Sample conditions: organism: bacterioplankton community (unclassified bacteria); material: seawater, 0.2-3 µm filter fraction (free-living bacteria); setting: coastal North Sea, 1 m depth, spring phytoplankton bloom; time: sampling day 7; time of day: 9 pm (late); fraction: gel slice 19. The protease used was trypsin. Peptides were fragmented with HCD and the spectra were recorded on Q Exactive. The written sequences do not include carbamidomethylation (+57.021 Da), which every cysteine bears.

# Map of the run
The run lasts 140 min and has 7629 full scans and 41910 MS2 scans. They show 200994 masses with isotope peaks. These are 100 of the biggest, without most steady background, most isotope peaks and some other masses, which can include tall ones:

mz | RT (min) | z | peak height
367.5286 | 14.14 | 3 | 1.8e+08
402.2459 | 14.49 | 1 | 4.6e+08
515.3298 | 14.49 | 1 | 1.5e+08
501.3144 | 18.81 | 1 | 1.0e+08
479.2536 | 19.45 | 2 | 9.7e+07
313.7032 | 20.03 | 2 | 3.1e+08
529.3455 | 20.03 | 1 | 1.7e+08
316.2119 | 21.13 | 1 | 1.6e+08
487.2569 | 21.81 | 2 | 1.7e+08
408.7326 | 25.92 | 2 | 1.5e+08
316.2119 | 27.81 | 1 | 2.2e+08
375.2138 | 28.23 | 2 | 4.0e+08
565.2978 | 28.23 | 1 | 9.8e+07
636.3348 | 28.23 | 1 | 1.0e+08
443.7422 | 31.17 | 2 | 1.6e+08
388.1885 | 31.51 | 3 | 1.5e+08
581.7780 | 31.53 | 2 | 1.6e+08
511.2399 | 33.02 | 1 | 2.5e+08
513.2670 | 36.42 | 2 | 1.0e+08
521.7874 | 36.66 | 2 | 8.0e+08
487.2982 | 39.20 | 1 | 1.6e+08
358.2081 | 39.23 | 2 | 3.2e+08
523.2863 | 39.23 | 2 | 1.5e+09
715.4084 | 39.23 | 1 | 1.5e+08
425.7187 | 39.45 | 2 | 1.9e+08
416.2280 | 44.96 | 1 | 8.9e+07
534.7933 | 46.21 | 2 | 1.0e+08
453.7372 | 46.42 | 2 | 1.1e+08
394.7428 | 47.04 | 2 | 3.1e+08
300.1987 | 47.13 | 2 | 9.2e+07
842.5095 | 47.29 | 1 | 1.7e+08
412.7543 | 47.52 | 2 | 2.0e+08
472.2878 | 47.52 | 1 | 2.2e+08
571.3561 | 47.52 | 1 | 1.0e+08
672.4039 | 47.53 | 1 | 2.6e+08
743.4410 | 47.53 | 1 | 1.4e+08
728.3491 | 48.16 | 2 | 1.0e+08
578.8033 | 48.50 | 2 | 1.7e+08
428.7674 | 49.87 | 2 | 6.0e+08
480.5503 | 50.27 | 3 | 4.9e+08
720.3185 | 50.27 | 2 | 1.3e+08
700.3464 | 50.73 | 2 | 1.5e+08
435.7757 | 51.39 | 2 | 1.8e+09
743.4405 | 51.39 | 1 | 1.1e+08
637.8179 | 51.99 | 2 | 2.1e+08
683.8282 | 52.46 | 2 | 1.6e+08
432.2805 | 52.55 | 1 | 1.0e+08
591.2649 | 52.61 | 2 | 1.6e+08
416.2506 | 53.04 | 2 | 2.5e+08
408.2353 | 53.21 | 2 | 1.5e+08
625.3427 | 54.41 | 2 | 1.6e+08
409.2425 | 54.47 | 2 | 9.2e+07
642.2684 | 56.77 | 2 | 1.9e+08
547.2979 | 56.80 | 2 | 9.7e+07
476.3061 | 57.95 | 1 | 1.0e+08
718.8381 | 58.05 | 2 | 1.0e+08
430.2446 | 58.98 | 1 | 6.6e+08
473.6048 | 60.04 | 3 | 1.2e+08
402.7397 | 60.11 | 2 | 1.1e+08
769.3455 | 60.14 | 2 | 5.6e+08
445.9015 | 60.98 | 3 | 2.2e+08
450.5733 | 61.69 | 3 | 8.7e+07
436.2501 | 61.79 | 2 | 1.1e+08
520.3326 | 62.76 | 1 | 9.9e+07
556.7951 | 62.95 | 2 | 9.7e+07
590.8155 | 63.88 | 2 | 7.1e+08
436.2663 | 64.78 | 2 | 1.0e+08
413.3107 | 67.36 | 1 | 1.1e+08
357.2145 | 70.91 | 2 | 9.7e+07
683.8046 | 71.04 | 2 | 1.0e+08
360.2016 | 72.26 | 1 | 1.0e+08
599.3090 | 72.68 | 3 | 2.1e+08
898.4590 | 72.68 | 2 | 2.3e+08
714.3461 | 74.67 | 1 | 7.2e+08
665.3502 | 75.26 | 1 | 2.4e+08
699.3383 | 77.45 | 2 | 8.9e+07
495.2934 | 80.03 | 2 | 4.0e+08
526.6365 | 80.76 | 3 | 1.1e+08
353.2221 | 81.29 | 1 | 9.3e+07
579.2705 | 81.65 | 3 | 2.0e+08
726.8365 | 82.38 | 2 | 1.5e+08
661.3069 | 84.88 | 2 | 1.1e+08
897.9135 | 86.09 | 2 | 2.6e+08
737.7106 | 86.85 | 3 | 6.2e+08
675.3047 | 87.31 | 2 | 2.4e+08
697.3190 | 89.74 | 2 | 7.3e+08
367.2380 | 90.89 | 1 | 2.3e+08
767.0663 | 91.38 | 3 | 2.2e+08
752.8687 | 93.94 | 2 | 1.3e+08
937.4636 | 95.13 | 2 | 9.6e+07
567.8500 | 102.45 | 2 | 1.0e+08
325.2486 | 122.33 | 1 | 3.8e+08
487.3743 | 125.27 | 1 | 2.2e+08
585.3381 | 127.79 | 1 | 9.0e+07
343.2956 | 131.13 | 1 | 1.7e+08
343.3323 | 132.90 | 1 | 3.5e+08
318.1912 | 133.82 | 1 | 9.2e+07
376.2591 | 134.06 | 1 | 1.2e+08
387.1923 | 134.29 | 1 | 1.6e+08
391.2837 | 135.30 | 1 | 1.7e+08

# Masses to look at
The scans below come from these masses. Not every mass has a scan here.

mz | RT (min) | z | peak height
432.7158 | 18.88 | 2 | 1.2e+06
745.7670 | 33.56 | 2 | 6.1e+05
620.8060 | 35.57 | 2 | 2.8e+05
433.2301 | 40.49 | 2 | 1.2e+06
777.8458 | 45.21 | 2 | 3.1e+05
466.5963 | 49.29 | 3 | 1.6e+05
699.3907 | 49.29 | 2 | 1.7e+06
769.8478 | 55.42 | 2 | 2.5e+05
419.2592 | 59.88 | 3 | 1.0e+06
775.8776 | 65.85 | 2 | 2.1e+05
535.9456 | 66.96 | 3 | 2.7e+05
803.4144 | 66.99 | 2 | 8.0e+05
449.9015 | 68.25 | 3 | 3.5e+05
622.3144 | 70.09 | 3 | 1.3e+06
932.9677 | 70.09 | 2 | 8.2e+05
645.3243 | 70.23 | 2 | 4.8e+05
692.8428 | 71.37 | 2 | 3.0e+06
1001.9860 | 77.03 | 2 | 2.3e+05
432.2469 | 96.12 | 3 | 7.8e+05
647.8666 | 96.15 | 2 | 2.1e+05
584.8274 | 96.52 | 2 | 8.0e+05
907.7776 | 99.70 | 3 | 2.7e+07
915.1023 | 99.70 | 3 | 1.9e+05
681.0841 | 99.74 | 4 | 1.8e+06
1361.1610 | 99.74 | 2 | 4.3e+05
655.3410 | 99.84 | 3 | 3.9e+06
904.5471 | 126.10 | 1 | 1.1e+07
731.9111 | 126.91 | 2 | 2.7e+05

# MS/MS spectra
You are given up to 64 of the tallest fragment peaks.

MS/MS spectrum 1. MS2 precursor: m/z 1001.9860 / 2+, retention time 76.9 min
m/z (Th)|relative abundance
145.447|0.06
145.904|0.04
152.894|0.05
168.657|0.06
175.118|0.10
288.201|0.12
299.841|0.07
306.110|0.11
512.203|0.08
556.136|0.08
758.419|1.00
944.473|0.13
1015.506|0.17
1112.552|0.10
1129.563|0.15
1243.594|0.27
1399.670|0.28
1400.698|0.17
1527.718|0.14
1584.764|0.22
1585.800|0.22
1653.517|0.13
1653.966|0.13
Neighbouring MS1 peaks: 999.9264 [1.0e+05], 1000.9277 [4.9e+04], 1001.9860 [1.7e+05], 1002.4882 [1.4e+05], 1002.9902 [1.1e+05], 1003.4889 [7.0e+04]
Proposed peptide: SAM[Oxidation]IGGAGVNNAGEPPFEIR 99%
Fragment ions: 175.118 = y1; 288.201 = y2; 306.110 = b3; 758.419 = y6; 944.473 = y8; 1015.506 = y9; 1129.563 = y10; 1243.594 = y11; 1399.670 = y13; 1527.718 = y15; 1584.764 = y16

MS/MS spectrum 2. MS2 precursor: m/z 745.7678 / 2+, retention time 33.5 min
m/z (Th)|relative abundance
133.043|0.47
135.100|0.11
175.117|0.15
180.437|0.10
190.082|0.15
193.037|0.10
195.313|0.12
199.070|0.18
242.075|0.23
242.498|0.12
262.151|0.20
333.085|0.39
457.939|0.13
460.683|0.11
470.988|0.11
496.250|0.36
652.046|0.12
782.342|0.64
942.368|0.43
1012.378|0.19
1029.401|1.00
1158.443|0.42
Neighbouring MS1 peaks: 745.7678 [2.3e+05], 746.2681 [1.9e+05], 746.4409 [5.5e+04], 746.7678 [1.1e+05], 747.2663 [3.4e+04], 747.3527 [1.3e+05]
Proposed peptide: DGCESCGNDSFSR 99%
Fragment ions: 133.043 = imm(C(cam)); 175.117 = y1; 262.151 = y2; 333.085 = b3; 496.250 = y4; 782.342 = y7; 942.368 = y8; 1012.378 = y9-NH3; 1029.401 = y9; 1158.443 = y10

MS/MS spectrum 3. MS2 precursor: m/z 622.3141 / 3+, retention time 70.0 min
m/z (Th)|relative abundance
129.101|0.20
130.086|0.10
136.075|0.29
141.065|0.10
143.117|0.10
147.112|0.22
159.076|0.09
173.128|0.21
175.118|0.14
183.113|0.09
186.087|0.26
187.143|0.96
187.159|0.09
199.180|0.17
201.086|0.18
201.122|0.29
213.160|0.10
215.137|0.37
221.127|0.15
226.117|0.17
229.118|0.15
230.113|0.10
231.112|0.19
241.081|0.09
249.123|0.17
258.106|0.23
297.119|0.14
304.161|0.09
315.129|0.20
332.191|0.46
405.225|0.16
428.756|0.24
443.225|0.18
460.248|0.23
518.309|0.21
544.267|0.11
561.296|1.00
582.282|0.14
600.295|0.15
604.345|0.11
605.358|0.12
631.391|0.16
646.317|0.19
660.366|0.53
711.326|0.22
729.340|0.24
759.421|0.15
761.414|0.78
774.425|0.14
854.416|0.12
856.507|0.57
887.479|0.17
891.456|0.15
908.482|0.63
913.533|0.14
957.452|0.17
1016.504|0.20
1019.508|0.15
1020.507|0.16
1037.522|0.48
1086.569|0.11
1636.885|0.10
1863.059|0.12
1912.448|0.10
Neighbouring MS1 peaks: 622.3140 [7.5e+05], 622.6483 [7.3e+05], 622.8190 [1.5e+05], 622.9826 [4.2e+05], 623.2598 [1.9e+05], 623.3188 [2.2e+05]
Proposed peptide: TLAEGQEVEFTVTQGQK 99%
Fragment ions: 129.101 = y1-H2O; 130.086 = y1-NH3; 147.112 = y1; 173.128 = int(TV-CO); 183.113 = int(TV-H2O); 186.087 = int(GQ); 187.143 = a2; 201.086 = int(AE); 201.122 = int(TV); 215.137 = b2; 221.127 = int(FT-CO); 229.118 = int(EV); 230.113 = int(TQ); 231.112 = int(FT-H2O); 249.123 = int(FT); 258.106 = int(QE); 297.119 = int(EGQ-H2O); 315.129 = int(EGQ); 332.191 = y3; 443.225 = y4-NH3; 460.248 = y4; 544.267 = y5-NH3; 561.296 = y5; 582.282 = b6-H2O; 600.295 = b6; 660.366 = y6; 711.326 = b7-H2O; 729.340 = b7; 761.414 = y7; 891.456 = y8-NH3; 908.482 = y8; 957.452 = b9; 1019.508 = y9-H2O; 1020.507 = y9-NH3; 1037.522 = y9

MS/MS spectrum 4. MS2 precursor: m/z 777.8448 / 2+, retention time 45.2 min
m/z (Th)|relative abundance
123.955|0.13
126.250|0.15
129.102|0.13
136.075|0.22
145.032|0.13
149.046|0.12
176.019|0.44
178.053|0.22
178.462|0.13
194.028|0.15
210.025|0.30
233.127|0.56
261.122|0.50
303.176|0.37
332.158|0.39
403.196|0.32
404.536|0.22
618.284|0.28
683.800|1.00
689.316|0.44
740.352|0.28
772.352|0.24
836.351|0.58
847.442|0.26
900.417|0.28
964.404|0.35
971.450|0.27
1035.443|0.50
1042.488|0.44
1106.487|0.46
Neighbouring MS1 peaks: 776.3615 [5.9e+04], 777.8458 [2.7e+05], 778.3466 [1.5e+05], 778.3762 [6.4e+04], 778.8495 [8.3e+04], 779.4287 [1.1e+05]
Proposed peptide: STPYAAQM[Oxidation]AAEDAGR 99%
Fragment ions: 136.075 = imm(Y); 233.127 = int(PY-CO); 261.122 = int(PY); 303.176 = y3; 332.158 = int(PYA); 403.196 = int(PYAA); 618.284 = y6; 683.800 = y13 2+; 689.316 = y7; 772.352 = y8-CH4SO; 836.351 = y8; 964.404 = y9; 971.450 = y10-CH4SO; 1035.443 = y10; 1042.488 = y11-CH4SO; 1106.487 = y11

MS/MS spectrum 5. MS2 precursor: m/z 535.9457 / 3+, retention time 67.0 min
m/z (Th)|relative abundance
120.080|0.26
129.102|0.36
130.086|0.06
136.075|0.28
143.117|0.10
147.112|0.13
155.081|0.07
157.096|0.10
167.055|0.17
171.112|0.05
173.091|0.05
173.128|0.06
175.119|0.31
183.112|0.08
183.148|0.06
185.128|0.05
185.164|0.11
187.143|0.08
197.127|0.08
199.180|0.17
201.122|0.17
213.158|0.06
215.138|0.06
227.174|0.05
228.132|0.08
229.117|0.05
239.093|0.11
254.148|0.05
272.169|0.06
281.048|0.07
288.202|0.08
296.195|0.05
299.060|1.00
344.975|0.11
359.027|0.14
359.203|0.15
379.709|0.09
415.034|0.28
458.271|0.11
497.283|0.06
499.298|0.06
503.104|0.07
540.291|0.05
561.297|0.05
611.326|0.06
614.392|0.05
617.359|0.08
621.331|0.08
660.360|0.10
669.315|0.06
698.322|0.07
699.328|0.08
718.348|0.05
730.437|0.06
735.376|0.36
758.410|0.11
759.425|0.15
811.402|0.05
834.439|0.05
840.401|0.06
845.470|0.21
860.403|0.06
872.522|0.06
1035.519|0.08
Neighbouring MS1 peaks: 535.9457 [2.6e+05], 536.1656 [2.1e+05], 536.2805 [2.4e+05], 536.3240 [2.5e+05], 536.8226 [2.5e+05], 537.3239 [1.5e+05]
Proposed peptide: GVATEINSVNYVSPR 99%
Fragment ions: 129.102 = a2; 136.075 = imm(Y); 157.096 = b2; 175.119 = y1; 228.132 = b3; 272.169 = y2; 359.203 = y3; 458.271 = y4; 621.331 = y5; 718.348 = y6-NH3; 735.376 = y6; 834.439 = y7; 1035.519 = y9

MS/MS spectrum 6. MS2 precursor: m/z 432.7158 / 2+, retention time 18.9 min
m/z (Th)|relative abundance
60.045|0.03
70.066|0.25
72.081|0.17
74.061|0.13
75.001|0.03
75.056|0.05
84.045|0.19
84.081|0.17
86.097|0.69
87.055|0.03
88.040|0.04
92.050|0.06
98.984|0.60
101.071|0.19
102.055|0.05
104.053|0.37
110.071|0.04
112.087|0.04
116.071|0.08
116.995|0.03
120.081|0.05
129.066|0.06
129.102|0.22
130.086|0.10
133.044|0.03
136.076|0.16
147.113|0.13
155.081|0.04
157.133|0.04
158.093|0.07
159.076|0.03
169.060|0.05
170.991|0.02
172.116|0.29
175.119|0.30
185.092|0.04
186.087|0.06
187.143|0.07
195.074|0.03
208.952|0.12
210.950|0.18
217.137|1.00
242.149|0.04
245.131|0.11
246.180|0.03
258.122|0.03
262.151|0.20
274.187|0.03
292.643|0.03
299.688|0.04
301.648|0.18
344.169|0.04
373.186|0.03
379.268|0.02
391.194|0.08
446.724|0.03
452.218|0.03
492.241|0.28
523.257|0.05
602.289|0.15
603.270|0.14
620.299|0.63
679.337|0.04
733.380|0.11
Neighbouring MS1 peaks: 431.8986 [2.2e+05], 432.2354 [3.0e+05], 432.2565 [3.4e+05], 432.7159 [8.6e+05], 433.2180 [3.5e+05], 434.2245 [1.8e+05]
Proposed peptide: MLQTESR 99%
Fragment ions: 60.045 = imm(S); 74.061 = imm(T); 84.045 = imm(E-H2O); 86.097 = imm(L/I); 101.071 = imm(Q); 102.055 = imm(E); 104.053 = imm(M); 112.087 = imm(R-NH3); 158.093 = y1-NH3; 175.119 = y1; 217.137 = a2; 242.149 = int(LQ); 245.131 = b2; 262.151 = y2; 301.648 = y5-H2O 2+; 373.186 = b3; 391.194 = y3; 492.241 = y4; 602.289 = y5-H2O; 620.299 = y5; 733.380 = y6

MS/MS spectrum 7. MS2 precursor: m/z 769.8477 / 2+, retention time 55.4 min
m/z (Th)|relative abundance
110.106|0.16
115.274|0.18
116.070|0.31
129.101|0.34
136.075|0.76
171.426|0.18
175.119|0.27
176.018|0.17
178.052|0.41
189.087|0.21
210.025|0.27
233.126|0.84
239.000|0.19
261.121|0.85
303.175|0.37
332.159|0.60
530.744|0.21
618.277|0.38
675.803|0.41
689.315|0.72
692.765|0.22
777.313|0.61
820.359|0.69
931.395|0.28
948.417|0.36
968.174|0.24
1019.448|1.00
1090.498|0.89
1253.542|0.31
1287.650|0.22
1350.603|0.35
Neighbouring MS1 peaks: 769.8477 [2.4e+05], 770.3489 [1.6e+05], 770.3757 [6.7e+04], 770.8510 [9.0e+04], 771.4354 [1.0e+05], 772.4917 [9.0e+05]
Relative to scan 4, the neutral mass is about 15.99 Da lighter. Shared peaks include scan 4's y3, y6 and y7. Shifted by that mass, divided by the ion's charge: scan 4's y8 to 820.359, y9 to 948.417, y10 to 1019.448, y11 to 1090.498, y13 2+ to 675.803.
Proposed peptide: STPYAAQMAAEDAGR 99%
Fragment ions: 136.075 = imm(Y); 175.119 = y1; 189.087 = b2; 233.126 = int(PY-CO); 261.121 = int(PY); 303.175 = y3; 332.159 = int(PYA); 618.277 = y6; 675.803 = y13 2+; 689.315 = y7; 820.359 = y8; 931.395 = y9-NH3; 948.417 = y9; 1019.448 = y10; 1090.498 = y11; 1253.542 = y12; 1350.603 = y13

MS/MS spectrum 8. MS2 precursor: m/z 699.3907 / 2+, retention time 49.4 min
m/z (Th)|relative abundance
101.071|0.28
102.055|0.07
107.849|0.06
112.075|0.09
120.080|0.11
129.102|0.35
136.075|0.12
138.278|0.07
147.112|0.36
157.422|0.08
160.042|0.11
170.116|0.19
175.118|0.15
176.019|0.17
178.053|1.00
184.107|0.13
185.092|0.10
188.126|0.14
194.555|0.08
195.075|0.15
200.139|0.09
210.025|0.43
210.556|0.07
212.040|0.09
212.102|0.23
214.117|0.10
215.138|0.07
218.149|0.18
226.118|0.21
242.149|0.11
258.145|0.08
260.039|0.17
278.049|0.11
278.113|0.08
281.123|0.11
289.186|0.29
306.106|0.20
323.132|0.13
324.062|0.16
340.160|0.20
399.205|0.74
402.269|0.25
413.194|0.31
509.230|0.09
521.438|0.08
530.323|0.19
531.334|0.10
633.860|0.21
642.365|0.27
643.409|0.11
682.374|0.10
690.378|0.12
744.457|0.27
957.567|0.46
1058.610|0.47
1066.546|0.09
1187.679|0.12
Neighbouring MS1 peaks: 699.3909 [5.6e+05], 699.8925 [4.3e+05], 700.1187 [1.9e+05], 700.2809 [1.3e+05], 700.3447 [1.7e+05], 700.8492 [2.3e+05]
Proposed peptide: NPQTGKEIQIAAK 99%
Fragment ions: 101.071 = imm(Q); 102.055 = imm(E); 129.102 = y1-H2O; 147.112 = y1; 184.107 = a2; 195.075 = b2-NH3; 200.139 = y2-H2O; 212.102 = b2; 218.149 = y2; 289.186 = y3; 323.132 = b3-NH3; 340.160 = b3; 402.269 = y4; 530.323 = y5; 642.365 = y12 2+; 643.409 = y6; 690.378 = precursor-H2O 2+; 957.567 = y9; 1058.610 = y10

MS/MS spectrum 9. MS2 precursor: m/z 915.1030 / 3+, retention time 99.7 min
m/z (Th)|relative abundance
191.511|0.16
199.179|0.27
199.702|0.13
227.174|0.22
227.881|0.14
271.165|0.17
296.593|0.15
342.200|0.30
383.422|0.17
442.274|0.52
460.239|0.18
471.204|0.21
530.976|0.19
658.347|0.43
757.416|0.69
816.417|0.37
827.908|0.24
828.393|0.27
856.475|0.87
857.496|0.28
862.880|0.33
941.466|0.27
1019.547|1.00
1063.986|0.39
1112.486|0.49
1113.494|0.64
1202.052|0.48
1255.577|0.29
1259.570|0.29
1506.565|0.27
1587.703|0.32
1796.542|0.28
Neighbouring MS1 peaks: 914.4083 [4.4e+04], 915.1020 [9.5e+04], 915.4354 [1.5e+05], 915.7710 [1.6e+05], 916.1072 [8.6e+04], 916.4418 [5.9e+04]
Proposed peptide: LLDYLNQDDPNTYHYVVSEPLGR plus a sodium ion in place of a proton (+21.982 Da), site not determined 40%
Fragment ions: 199.179 = a2; 227.174 = b2; 342.200 = b3; 442.274 = y4; 658.347 = y6; 757.416 = y7; 816.417 = y14 2+; 856.475 = y8; 862.880 = b14 2+; 1019.547 = y9; 1112.486 = b9; 1113.494 = b9 isotope; 1587.703 = b13

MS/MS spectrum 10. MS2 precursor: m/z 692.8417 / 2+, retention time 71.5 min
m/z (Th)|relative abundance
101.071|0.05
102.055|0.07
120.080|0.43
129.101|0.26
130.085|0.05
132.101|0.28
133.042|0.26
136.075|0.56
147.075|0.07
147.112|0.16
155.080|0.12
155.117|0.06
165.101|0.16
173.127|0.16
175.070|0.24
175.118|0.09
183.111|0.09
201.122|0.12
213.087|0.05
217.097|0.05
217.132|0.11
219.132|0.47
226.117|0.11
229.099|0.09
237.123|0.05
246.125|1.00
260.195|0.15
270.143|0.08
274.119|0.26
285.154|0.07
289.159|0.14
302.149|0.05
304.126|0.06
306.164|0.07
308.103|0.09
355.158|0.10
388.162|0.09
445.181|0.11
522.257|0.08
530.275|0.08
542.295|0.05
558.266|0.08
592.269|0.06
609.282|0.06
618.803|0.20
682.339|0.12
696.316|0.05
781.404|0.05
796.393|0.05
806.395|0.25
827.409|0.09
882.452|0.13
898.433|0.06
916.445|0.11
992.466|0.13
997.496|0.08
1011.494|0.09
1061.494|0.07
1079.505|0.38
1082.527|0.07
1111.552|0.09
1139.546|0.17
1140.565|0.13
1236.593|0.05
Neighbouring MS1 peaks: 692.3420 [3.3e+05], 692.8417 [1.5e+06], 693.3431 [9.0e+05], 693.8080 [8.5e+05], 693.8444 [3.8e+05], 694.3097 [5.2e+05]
Proposed peptide: CLNGLKETYSSL 99%
Fragment ions: 102.055 = imm(E); 132.101 = y1; 133.042 = a1; 136.075 = imm(Y); 147.075 = int(SS-CO); 175.070 = int(SS); 201.122 = y2-H2O; 219.132 = y2; 246.125 = a2; 274.119 = b2; 285.154 = int(LNG); 306.164 = y3; 388.162 = b3; 445.181 = b4; 530.275 = a5; 558.266 = b5; 827.409 = y7; 898.433 = b8-H2O; 916.445 = b8; 1061.494 = b9-H2O; 1079.505 = b9; 1111.552 = y10

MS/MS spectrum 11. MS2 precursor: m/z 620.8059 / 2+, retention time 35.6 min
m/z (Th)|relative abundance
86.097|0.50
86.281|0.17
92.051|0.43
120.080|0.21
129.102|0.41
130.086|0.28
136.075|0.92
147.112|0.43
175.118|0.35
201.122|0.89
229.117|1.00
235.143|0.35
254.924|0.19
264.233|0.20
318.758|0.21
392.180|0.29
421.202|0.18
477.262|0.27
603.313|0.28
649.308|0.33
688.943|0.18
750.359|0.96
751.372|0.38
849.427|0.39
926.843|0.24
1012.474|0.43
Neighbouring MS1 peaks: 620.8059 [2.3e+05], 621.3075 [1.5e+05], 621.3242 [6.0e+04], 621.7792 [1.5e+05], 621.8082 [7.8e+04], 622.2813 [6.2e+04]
Proposed peptide: VEYVTGDTQTK 99%
Fragment ions: 129.102 = y1-H2O; 130.086 = y1-NH3; 136.075 = imm(Y); 147.112 = y1; 201.122 = a2; 229.117 = b2; 392.180 = b3; 477.262 = y4; 750.359 = y7; 849.427 = y8

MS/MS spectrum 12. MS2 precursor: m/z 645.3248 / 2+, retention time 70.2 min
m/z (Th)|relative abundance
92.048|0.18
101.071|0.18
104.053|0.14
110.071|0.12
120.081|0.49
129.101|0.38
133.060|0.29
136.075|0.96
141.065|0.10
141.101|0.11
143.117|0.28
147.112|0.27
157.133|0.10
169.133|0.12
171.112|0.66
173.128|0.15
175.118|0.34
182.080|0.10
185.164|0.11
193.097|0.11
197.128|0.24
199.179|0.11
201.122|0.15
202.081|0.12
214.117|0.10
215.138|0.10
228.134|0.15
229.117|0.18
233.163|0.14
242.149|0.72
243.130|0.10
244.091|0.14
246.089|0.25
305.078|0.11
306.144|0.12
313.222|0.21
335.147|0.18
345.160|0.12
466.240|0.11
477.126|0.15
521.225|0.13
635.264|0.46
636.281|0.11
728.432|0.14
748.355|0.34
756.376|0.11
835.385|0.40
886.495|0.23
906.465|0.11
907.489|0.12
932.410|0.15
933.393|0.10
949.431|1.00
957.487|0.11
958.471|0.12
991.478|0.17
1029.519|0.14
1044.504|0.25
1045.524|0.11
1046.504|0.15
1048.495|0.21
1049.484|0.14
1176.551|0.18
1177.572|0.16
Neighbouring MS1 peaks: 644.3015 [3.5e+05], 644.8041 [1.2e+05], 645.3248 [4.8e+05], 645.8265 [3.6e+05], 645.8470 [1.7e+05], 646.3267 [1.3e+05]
Proposed peptide: LGAVNSINWCR 99%
Fragment ions: 143.117 = a2; 171.112 = b2; 175.118 = y1; 228.134 = int(GAV); 242.149 = b3; 335.147 = y2; 521.225 = y3; 635.264 = y4; 748.355 = y5; 835.385 = y6; 932.410 = y7-NH3; 949.431 = y7; 1048.495 = y8; 1176.551 = y10

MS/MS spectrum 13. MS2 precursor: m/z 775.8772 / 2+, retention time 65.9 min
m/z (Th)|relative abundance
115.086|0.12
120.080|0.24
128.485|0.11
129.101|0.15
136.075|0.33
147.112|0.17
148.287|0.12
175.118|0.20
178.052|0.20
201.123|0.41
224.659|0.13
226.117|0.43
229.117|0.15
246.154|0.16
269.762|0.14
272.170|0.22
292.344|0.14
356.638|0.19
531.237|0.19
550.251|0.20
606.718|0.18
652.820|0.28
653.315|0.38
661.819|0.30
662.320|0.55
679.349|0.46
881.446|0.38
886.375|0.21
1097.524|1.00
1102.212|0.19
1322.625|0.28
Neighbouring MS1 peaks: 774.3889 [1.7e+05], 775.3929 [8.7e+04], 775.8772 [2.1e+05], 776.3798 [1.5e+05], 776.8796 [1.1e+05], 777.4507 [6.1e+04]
Proposed peptide: EVPQSETTPFYPR 90%
Fragment ions: 120.080 = imm(F); 136.075 = imm(Y); 175.118 = y1; 201.123 = a2; 226.117 = int(PQ); 229.117 = b2; 272.170 = y2; 652.820 = y11-H2O 2+; 661.819 = y11 2+; 662.320 = y5-NH3; 679.349 = y5; 881.446 = y7; 1097.524 = y9; 1322.625 = y11

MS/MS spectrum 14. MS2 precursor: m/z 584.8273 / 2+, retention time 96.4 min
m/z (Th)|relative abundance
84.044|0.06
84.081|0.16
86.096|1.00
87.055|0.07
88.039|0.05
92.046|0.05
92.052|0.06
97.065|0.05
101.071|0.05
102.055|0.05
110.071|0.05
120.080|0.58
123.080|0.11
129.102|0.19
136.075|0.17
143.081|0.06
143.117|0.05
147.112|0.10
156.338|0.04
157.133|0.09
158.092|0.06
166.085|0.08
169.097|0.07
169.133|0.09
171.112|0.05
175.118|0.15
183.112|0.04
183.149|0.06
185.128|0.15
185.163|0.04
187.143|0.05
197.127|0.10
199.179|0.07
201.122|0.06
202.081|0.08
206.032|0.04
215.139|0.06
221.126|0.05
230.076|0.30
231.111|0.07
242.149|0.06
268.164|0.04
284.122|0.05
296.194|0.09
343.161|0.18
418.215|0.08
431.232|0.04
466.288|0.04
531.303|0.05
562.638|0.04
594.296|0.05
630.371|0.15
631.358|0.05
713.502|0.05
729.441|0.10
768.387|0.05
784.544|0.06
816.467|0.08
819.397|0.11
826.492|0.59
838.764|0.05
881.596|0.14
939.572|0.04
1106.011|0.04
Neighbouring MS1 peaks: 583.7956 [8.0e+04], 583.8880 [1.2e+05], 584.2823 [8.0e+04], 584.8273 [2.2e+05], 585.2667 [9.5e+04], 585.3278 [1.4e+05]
Proposed peptide: NDLPVVLGWR 99%
Fragment ions: 86.096 = imm(L/I); 87.055 = a1; 88.039 = imm(D); 143.117 = int(LG-CO); 158.092 = y1-NH3; 169.133 = int(PV-CO); 171.112 = int(LG); 175.118 = y1; 197.127 = int(PV); 202.081 = a2; 230.076 = b2; 296.194 = int(PVV); 343.161 = b3; 418.215 = y3; 531.303 = y4; 630.371 = y5; 729.441 = y6; 826.492 = y7; 939.572 = y8

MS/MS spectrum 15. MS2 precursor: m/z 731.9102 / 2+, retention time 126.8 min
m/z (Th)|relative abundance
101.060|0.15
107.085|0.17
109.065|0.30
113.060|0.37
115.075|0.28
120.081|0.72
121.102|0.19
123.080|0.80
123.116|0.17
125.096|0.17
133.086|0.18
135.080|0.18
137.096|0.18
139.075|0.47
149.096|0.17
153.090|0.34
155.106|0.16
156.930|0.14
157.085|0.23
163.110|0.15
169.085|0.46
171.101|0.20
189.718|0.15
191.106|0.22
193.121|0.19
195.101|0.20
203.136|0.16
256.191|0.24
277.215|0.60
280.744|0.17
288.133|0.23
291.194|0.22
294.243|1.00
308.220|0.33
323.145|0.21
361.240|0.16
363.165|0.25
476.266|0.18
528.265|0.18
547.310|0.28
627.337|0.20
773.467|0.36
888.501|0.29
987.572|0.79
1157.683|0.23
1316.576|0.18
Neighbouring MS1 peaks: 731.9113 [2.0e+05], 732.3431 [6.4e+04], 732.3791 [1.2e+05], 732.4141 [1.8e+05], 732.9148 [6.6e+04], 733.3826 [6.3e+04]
Proposed peptide: GTFGIVDILADITK 50%; GTFGIVDILADLTK 50%
The I/L forms fit the peaks equally well.
Fragment ions (first sequence): 120.081 = imm(F); 288.133 = b3-H2O; 361.240 = y3; 363.165 = b4; 476.266 = y4; 547.310 = y5; 773.467 = y7; 888.501 = y8; 987.572 = y9; 1157.683 = y11

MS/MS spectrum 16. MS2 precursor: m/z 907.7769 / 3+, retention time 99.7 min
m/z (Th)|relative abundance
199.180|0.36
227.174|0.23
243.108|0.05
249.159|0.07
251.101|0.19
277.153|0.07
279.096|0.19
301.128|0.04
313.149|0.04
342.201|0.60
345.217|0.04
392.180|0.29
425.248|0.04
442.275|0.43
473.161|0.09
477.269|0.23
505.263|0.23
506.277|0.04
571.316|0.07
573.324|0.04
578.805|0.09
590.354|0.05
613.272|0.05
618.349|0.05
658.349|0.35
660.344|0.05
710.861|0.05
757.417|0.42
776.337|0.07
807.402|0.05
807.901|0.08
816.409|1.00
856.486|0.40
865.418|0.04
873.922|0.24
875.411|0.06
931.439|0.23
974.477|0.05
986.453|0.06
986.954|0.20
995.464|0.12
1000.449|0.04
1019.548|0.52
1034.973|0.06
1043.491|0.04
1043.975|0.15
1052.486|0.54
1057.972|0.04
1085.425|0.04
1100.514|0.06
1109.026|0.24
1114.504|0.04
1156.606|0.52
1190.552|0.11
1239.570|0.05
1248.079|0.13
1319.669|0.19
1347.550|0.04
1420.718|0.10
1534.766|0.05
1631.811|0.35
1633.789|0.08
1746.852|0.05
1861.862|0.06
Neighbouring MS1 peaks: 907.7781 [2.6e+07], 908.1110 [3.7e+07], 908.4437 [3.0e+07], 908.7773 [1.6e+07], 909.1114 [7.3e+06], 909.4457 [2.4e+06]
Proposed peptide: LLDYLNQDDPNTYHYVVSEPLGR 99%
Fragment ions: 199.180 = a2; 227.174 = b2; 243.108 = int(NQ); 251.101 = int(DY-CO); 277.153 = y5-H2O 2+; 279.096 = int(DY); 301.128 = int(YH); 313.149 = int(PNT); 342.201 = b3; 392.180 = int(LDY); 425.248 = y4-NH3; 442.275 = y4; 473.161 = int(NQDD); 477.269 = a4; 505.263 = b4; 571.316 = y5; 578.805 = y10 2+; 590.354 = a5; 613.272 = int(PNTYH); 618.349 = b5; 658.349 = y6; 660.344 = y11 2+; 710.861 = y12 2+; 757.417 = y7; 776.337 = int(PNTYHY); 807.402 = y14-H2O 2+; 807.901 = y14-NH3 2+; 816.409 = y14 2+; 856.486 = y8; 873.922 = y15 2+; 931.439 = y16 2+; 986.453 = y17-H2O 2+; 986.954 = y17-NH3 2+; 995.464 = y17 2+; 1019.548 = y9; 1043.975 = y18-NH3 2+; 1052.486 = y18 2+; 1100.514 = y19-NH3 2+; 1109.026 = y19 2+; 1156.606 = y10; 1190.552 = y20 2+; 1239.570 = y21-NH3 2+; 1248.079 = y21 2+; 1319.669 = y11; 1420.718 = y12; 1534.766 = y13; 1631.811 = y14; 1746.852 = y15; 1861.862 = y16

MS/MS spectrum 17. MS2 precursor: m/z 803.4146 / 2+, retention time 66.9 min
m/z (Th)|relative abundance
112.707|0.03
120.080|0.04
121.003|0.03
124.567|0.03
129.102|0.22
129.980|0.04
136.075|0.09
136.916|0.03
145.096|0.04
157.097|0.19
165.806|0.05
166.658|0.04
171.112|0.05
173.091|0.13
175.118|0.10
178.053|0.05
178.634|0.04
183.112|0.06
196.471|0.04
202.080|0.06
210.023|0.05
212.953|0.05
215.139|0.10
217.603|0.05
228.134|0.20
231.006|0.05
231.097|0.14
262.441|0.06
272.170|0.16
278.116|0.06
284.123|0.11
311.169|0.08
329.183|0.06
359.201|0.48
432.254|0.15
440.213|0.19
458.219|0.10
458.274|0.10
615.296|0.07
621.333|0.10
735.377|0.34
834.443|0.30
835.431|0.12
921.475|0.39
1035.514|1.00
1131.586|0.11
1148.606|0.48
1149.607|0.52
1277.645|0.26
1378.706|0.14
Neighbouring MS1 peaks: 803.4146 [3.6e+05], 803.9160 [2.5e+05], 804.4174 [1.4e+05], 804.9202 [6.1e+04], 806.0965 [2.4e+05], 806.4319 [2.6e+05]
Same neutral mass as scan 5, at another charge and at about the same time. Recurring here: that scan's y1, y2, y3, y4, y5, y6, y7 and y9.
Proposed peptide: GVATEINSVNYVSPR 99%
Fragment ions: 129.102 = a2; 136.075 = imm(Y); 145.096 = int(AT-CO); 157.097 = b2; 171.112 = int(VA); 173.091 = int(AT); 175.118 = y1; 202.080 = int(NS); 228.134 = b3; 231.097 = int(TE); 272.170 = y2; 311.169 = b4-H2O; 329.183 = b4; 359.201 = y3; 440.213 = b5-H2O; 458.219 = b5; 458.274 = y4; 621.333 = y5; 735.377 = y6; 834.443 = y7; 921.475 = y8; 1035.514 = y9; 1131.586 = y10-NH3; 1148.606 = y10; 1149.607 = y10 isotope; 1277.645 = y11; 1378.706 = y12

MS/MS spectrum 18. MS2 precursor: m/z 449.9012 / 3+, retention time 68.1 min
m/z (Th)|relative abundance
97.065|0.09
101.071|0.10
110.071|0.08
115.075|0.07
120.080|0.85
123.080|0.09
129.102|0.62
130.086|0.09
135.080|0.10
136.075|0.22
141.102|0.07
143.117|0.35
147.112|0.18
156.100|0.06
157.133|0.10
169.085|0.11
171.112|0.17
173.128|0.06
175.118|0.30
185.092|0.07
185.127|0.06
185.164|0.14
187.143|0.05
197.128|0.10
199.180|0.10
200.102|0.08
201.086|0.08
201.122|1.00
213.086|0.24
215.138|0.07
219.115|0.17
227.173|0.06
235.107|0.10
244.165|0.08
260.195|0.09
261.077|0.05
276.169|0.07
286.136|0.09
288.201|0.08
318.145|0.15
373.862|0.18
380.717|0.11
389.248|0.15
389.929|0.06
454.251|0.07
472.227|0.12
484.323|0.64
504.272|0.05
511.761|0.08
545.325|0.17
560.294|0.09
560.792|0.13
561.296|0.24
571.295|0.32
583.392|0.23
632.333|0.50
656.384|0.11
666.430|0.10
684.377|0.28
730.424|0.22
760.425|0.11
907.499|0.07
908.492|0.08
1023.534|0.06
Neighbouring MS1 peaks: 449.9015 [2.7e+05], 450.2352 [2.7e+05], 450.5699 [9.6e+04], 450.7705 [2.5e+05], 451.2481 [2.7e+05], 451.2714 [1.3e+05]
Proposed peptide: DIPDFKAGDTIR 99%
Fragment ions: 120.080 = imm(F); 175.118 = y1; 201.122 = a2; 288.201 = y2; 373.862 = y10 3+; 380.717 = y7 2+; 389.248 = y3; 454.251 = y8 2+; 504.272 = y4; 511.761 = y9 2+; 560.294 = y10 2+; 561.296 = y5; 632.333 = y6; 760.425 = y7; 907.499 = y8

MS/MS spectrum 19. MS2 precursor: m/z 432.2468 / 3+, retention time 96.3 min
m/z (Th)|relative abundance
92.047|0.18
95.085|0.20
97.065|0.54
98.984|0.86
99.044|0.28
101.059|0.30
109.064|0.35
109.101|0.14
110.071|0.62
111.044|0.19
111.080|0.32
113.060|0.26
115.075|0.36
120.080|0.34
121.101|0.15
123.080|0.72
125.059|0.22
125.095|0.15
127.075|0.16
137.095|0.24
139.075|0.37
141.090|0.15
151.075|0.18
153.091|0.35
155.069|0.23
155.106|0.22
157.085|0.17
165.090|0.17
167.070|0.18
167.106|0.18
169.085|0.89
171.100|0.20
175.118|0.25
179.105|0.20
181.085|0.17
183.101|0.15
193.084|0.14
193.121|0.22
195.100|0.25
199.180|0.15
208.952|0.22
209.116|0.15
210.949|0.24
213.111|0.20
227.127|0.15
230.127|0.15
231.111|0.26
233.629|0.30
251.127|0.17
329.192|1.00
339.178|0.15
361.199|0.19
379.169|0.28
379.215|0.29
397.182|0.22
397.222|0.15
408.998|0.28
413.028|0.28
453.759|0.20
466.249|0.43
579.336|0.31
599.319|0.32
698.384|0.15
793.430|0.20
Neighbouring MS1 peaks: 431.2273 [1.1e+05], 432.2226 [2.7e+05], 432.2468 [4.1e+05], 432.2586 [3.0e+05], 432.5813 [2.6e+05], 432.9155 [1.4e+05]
Proposed peptide: QFIVDIIHPGR 98%
Fragment ions: 110.071 = imm(H); 120.080 = imm(F); 175.118 = y1; 233.629 = y4 2+; 329.192 = y3; 453.759 = y8 2+; 466.249 = y4; 579.336 = y5; 698.384 = b6-H2O

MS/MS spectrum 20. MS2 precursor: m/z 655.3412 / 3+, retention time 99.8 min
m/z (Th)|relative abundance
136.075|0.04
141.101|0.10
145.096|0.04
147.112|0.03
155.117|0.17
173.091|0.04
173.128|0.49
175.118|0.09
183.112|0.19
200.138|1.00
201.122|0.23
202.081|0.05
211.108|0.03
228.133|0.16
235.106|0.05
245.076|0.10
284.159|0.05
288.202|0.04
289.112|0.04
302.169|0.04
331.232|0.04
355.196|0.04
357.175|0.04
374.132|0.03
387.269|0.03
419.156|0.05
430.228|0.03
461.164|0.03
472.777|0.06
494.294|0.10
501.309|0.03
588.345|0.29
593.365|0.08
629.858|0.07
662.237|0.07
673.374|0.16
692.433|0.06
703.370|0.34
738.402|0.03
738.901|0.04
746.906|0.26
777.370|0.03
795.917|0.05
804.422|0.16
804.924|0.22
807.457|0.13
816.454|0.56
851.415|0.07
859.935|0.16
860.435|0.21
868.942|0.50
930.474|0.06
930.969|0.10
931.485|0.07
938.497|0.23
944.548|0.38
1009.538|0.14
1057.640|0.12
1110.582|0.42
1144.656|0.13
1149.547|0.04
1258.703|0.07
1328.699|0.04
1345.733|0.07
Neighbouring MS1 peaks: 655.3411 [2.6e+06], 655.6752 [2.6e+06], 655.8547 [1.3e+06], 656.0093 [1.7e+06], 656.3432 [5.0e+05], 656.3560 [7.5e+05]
Proposed peptide: unidentified
Several fragments fit a peptide of similar m/z: TVTAMDVVYALK (2+), giving 147.112 = y1; 201.122 = b2; 302.169 = b3; 331.232 = y3; 494.294 = y4; 593.365 = y5; 692.433 = y6; 807.457 = y7; 938.497 = y8; 1009.538 = y9; 1110.582 = y10

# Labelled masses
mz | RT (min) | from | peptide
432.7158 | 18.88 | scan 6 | MLQTESR
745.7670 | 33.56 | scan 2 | DGCESCGNDSFSR
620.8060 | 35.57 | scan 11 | VEYVTGDTQTK
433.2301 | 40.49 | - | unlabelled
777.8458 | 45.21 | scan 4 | STPYAAQM[Oxidation]AAEDAGR
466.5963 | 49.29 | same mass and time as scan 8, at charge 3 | NPQTGKEIQIAAK
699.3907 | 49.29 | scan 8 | NPQTGKEIQIAAK
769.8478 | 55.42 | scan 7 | STPYAAQMAAEDAGR
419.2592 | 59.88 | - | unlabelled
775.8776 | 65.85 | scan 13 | EVPQSETTPFYPR
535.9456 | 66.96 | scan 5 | GVATEINSVNYVSPR
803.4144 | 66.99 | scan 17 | GVATEINSVNYVSPR
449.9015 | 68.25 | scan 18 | DIPDFKAGDTIR
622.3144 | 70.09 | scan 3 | TLAEGQEVEFTVTQGQK
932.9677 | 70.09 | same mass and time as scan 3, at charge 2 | TLAEGQEVEFTVTQGQK
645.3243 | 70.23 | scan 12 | LGAVNSINWCR
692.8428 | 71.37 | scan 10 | CLNGLKETYSSL
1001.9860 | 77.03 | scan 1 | SAM[Oxidation]IGGAGVNNAGEPPFEIR
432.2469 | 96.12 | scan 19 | QFIVDIIHPGR
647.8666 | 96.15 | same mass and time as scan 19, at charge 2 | QFIVDIIHPGR
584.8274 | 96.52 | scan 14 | NDLPVVLGWR
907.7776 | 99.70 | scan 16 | LLDYLNQDDPNTYHYVVSEPLGR
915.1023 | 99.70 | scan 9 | LLDYLNQDDPNTYHYVVSEPLGR and a sodium ion in place of a proton (+21.982 Da), position not fixed by the fragments (only a guess)
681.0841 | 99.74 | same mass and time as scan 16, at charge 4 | LLDYLNQDDPNTYHYVVSEPLGR
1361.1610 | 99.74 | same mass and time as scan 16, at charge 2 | LLDYLNQDDPNTYHYVVSEPLGR
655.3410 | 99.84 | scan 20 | unlabelled
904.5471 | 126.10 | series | probably an ethoxylated polymer, one of a series 44.026 Da apart in neutral mass
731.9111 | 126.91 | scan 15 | GTFGIVDILADITK (I or L uncertain)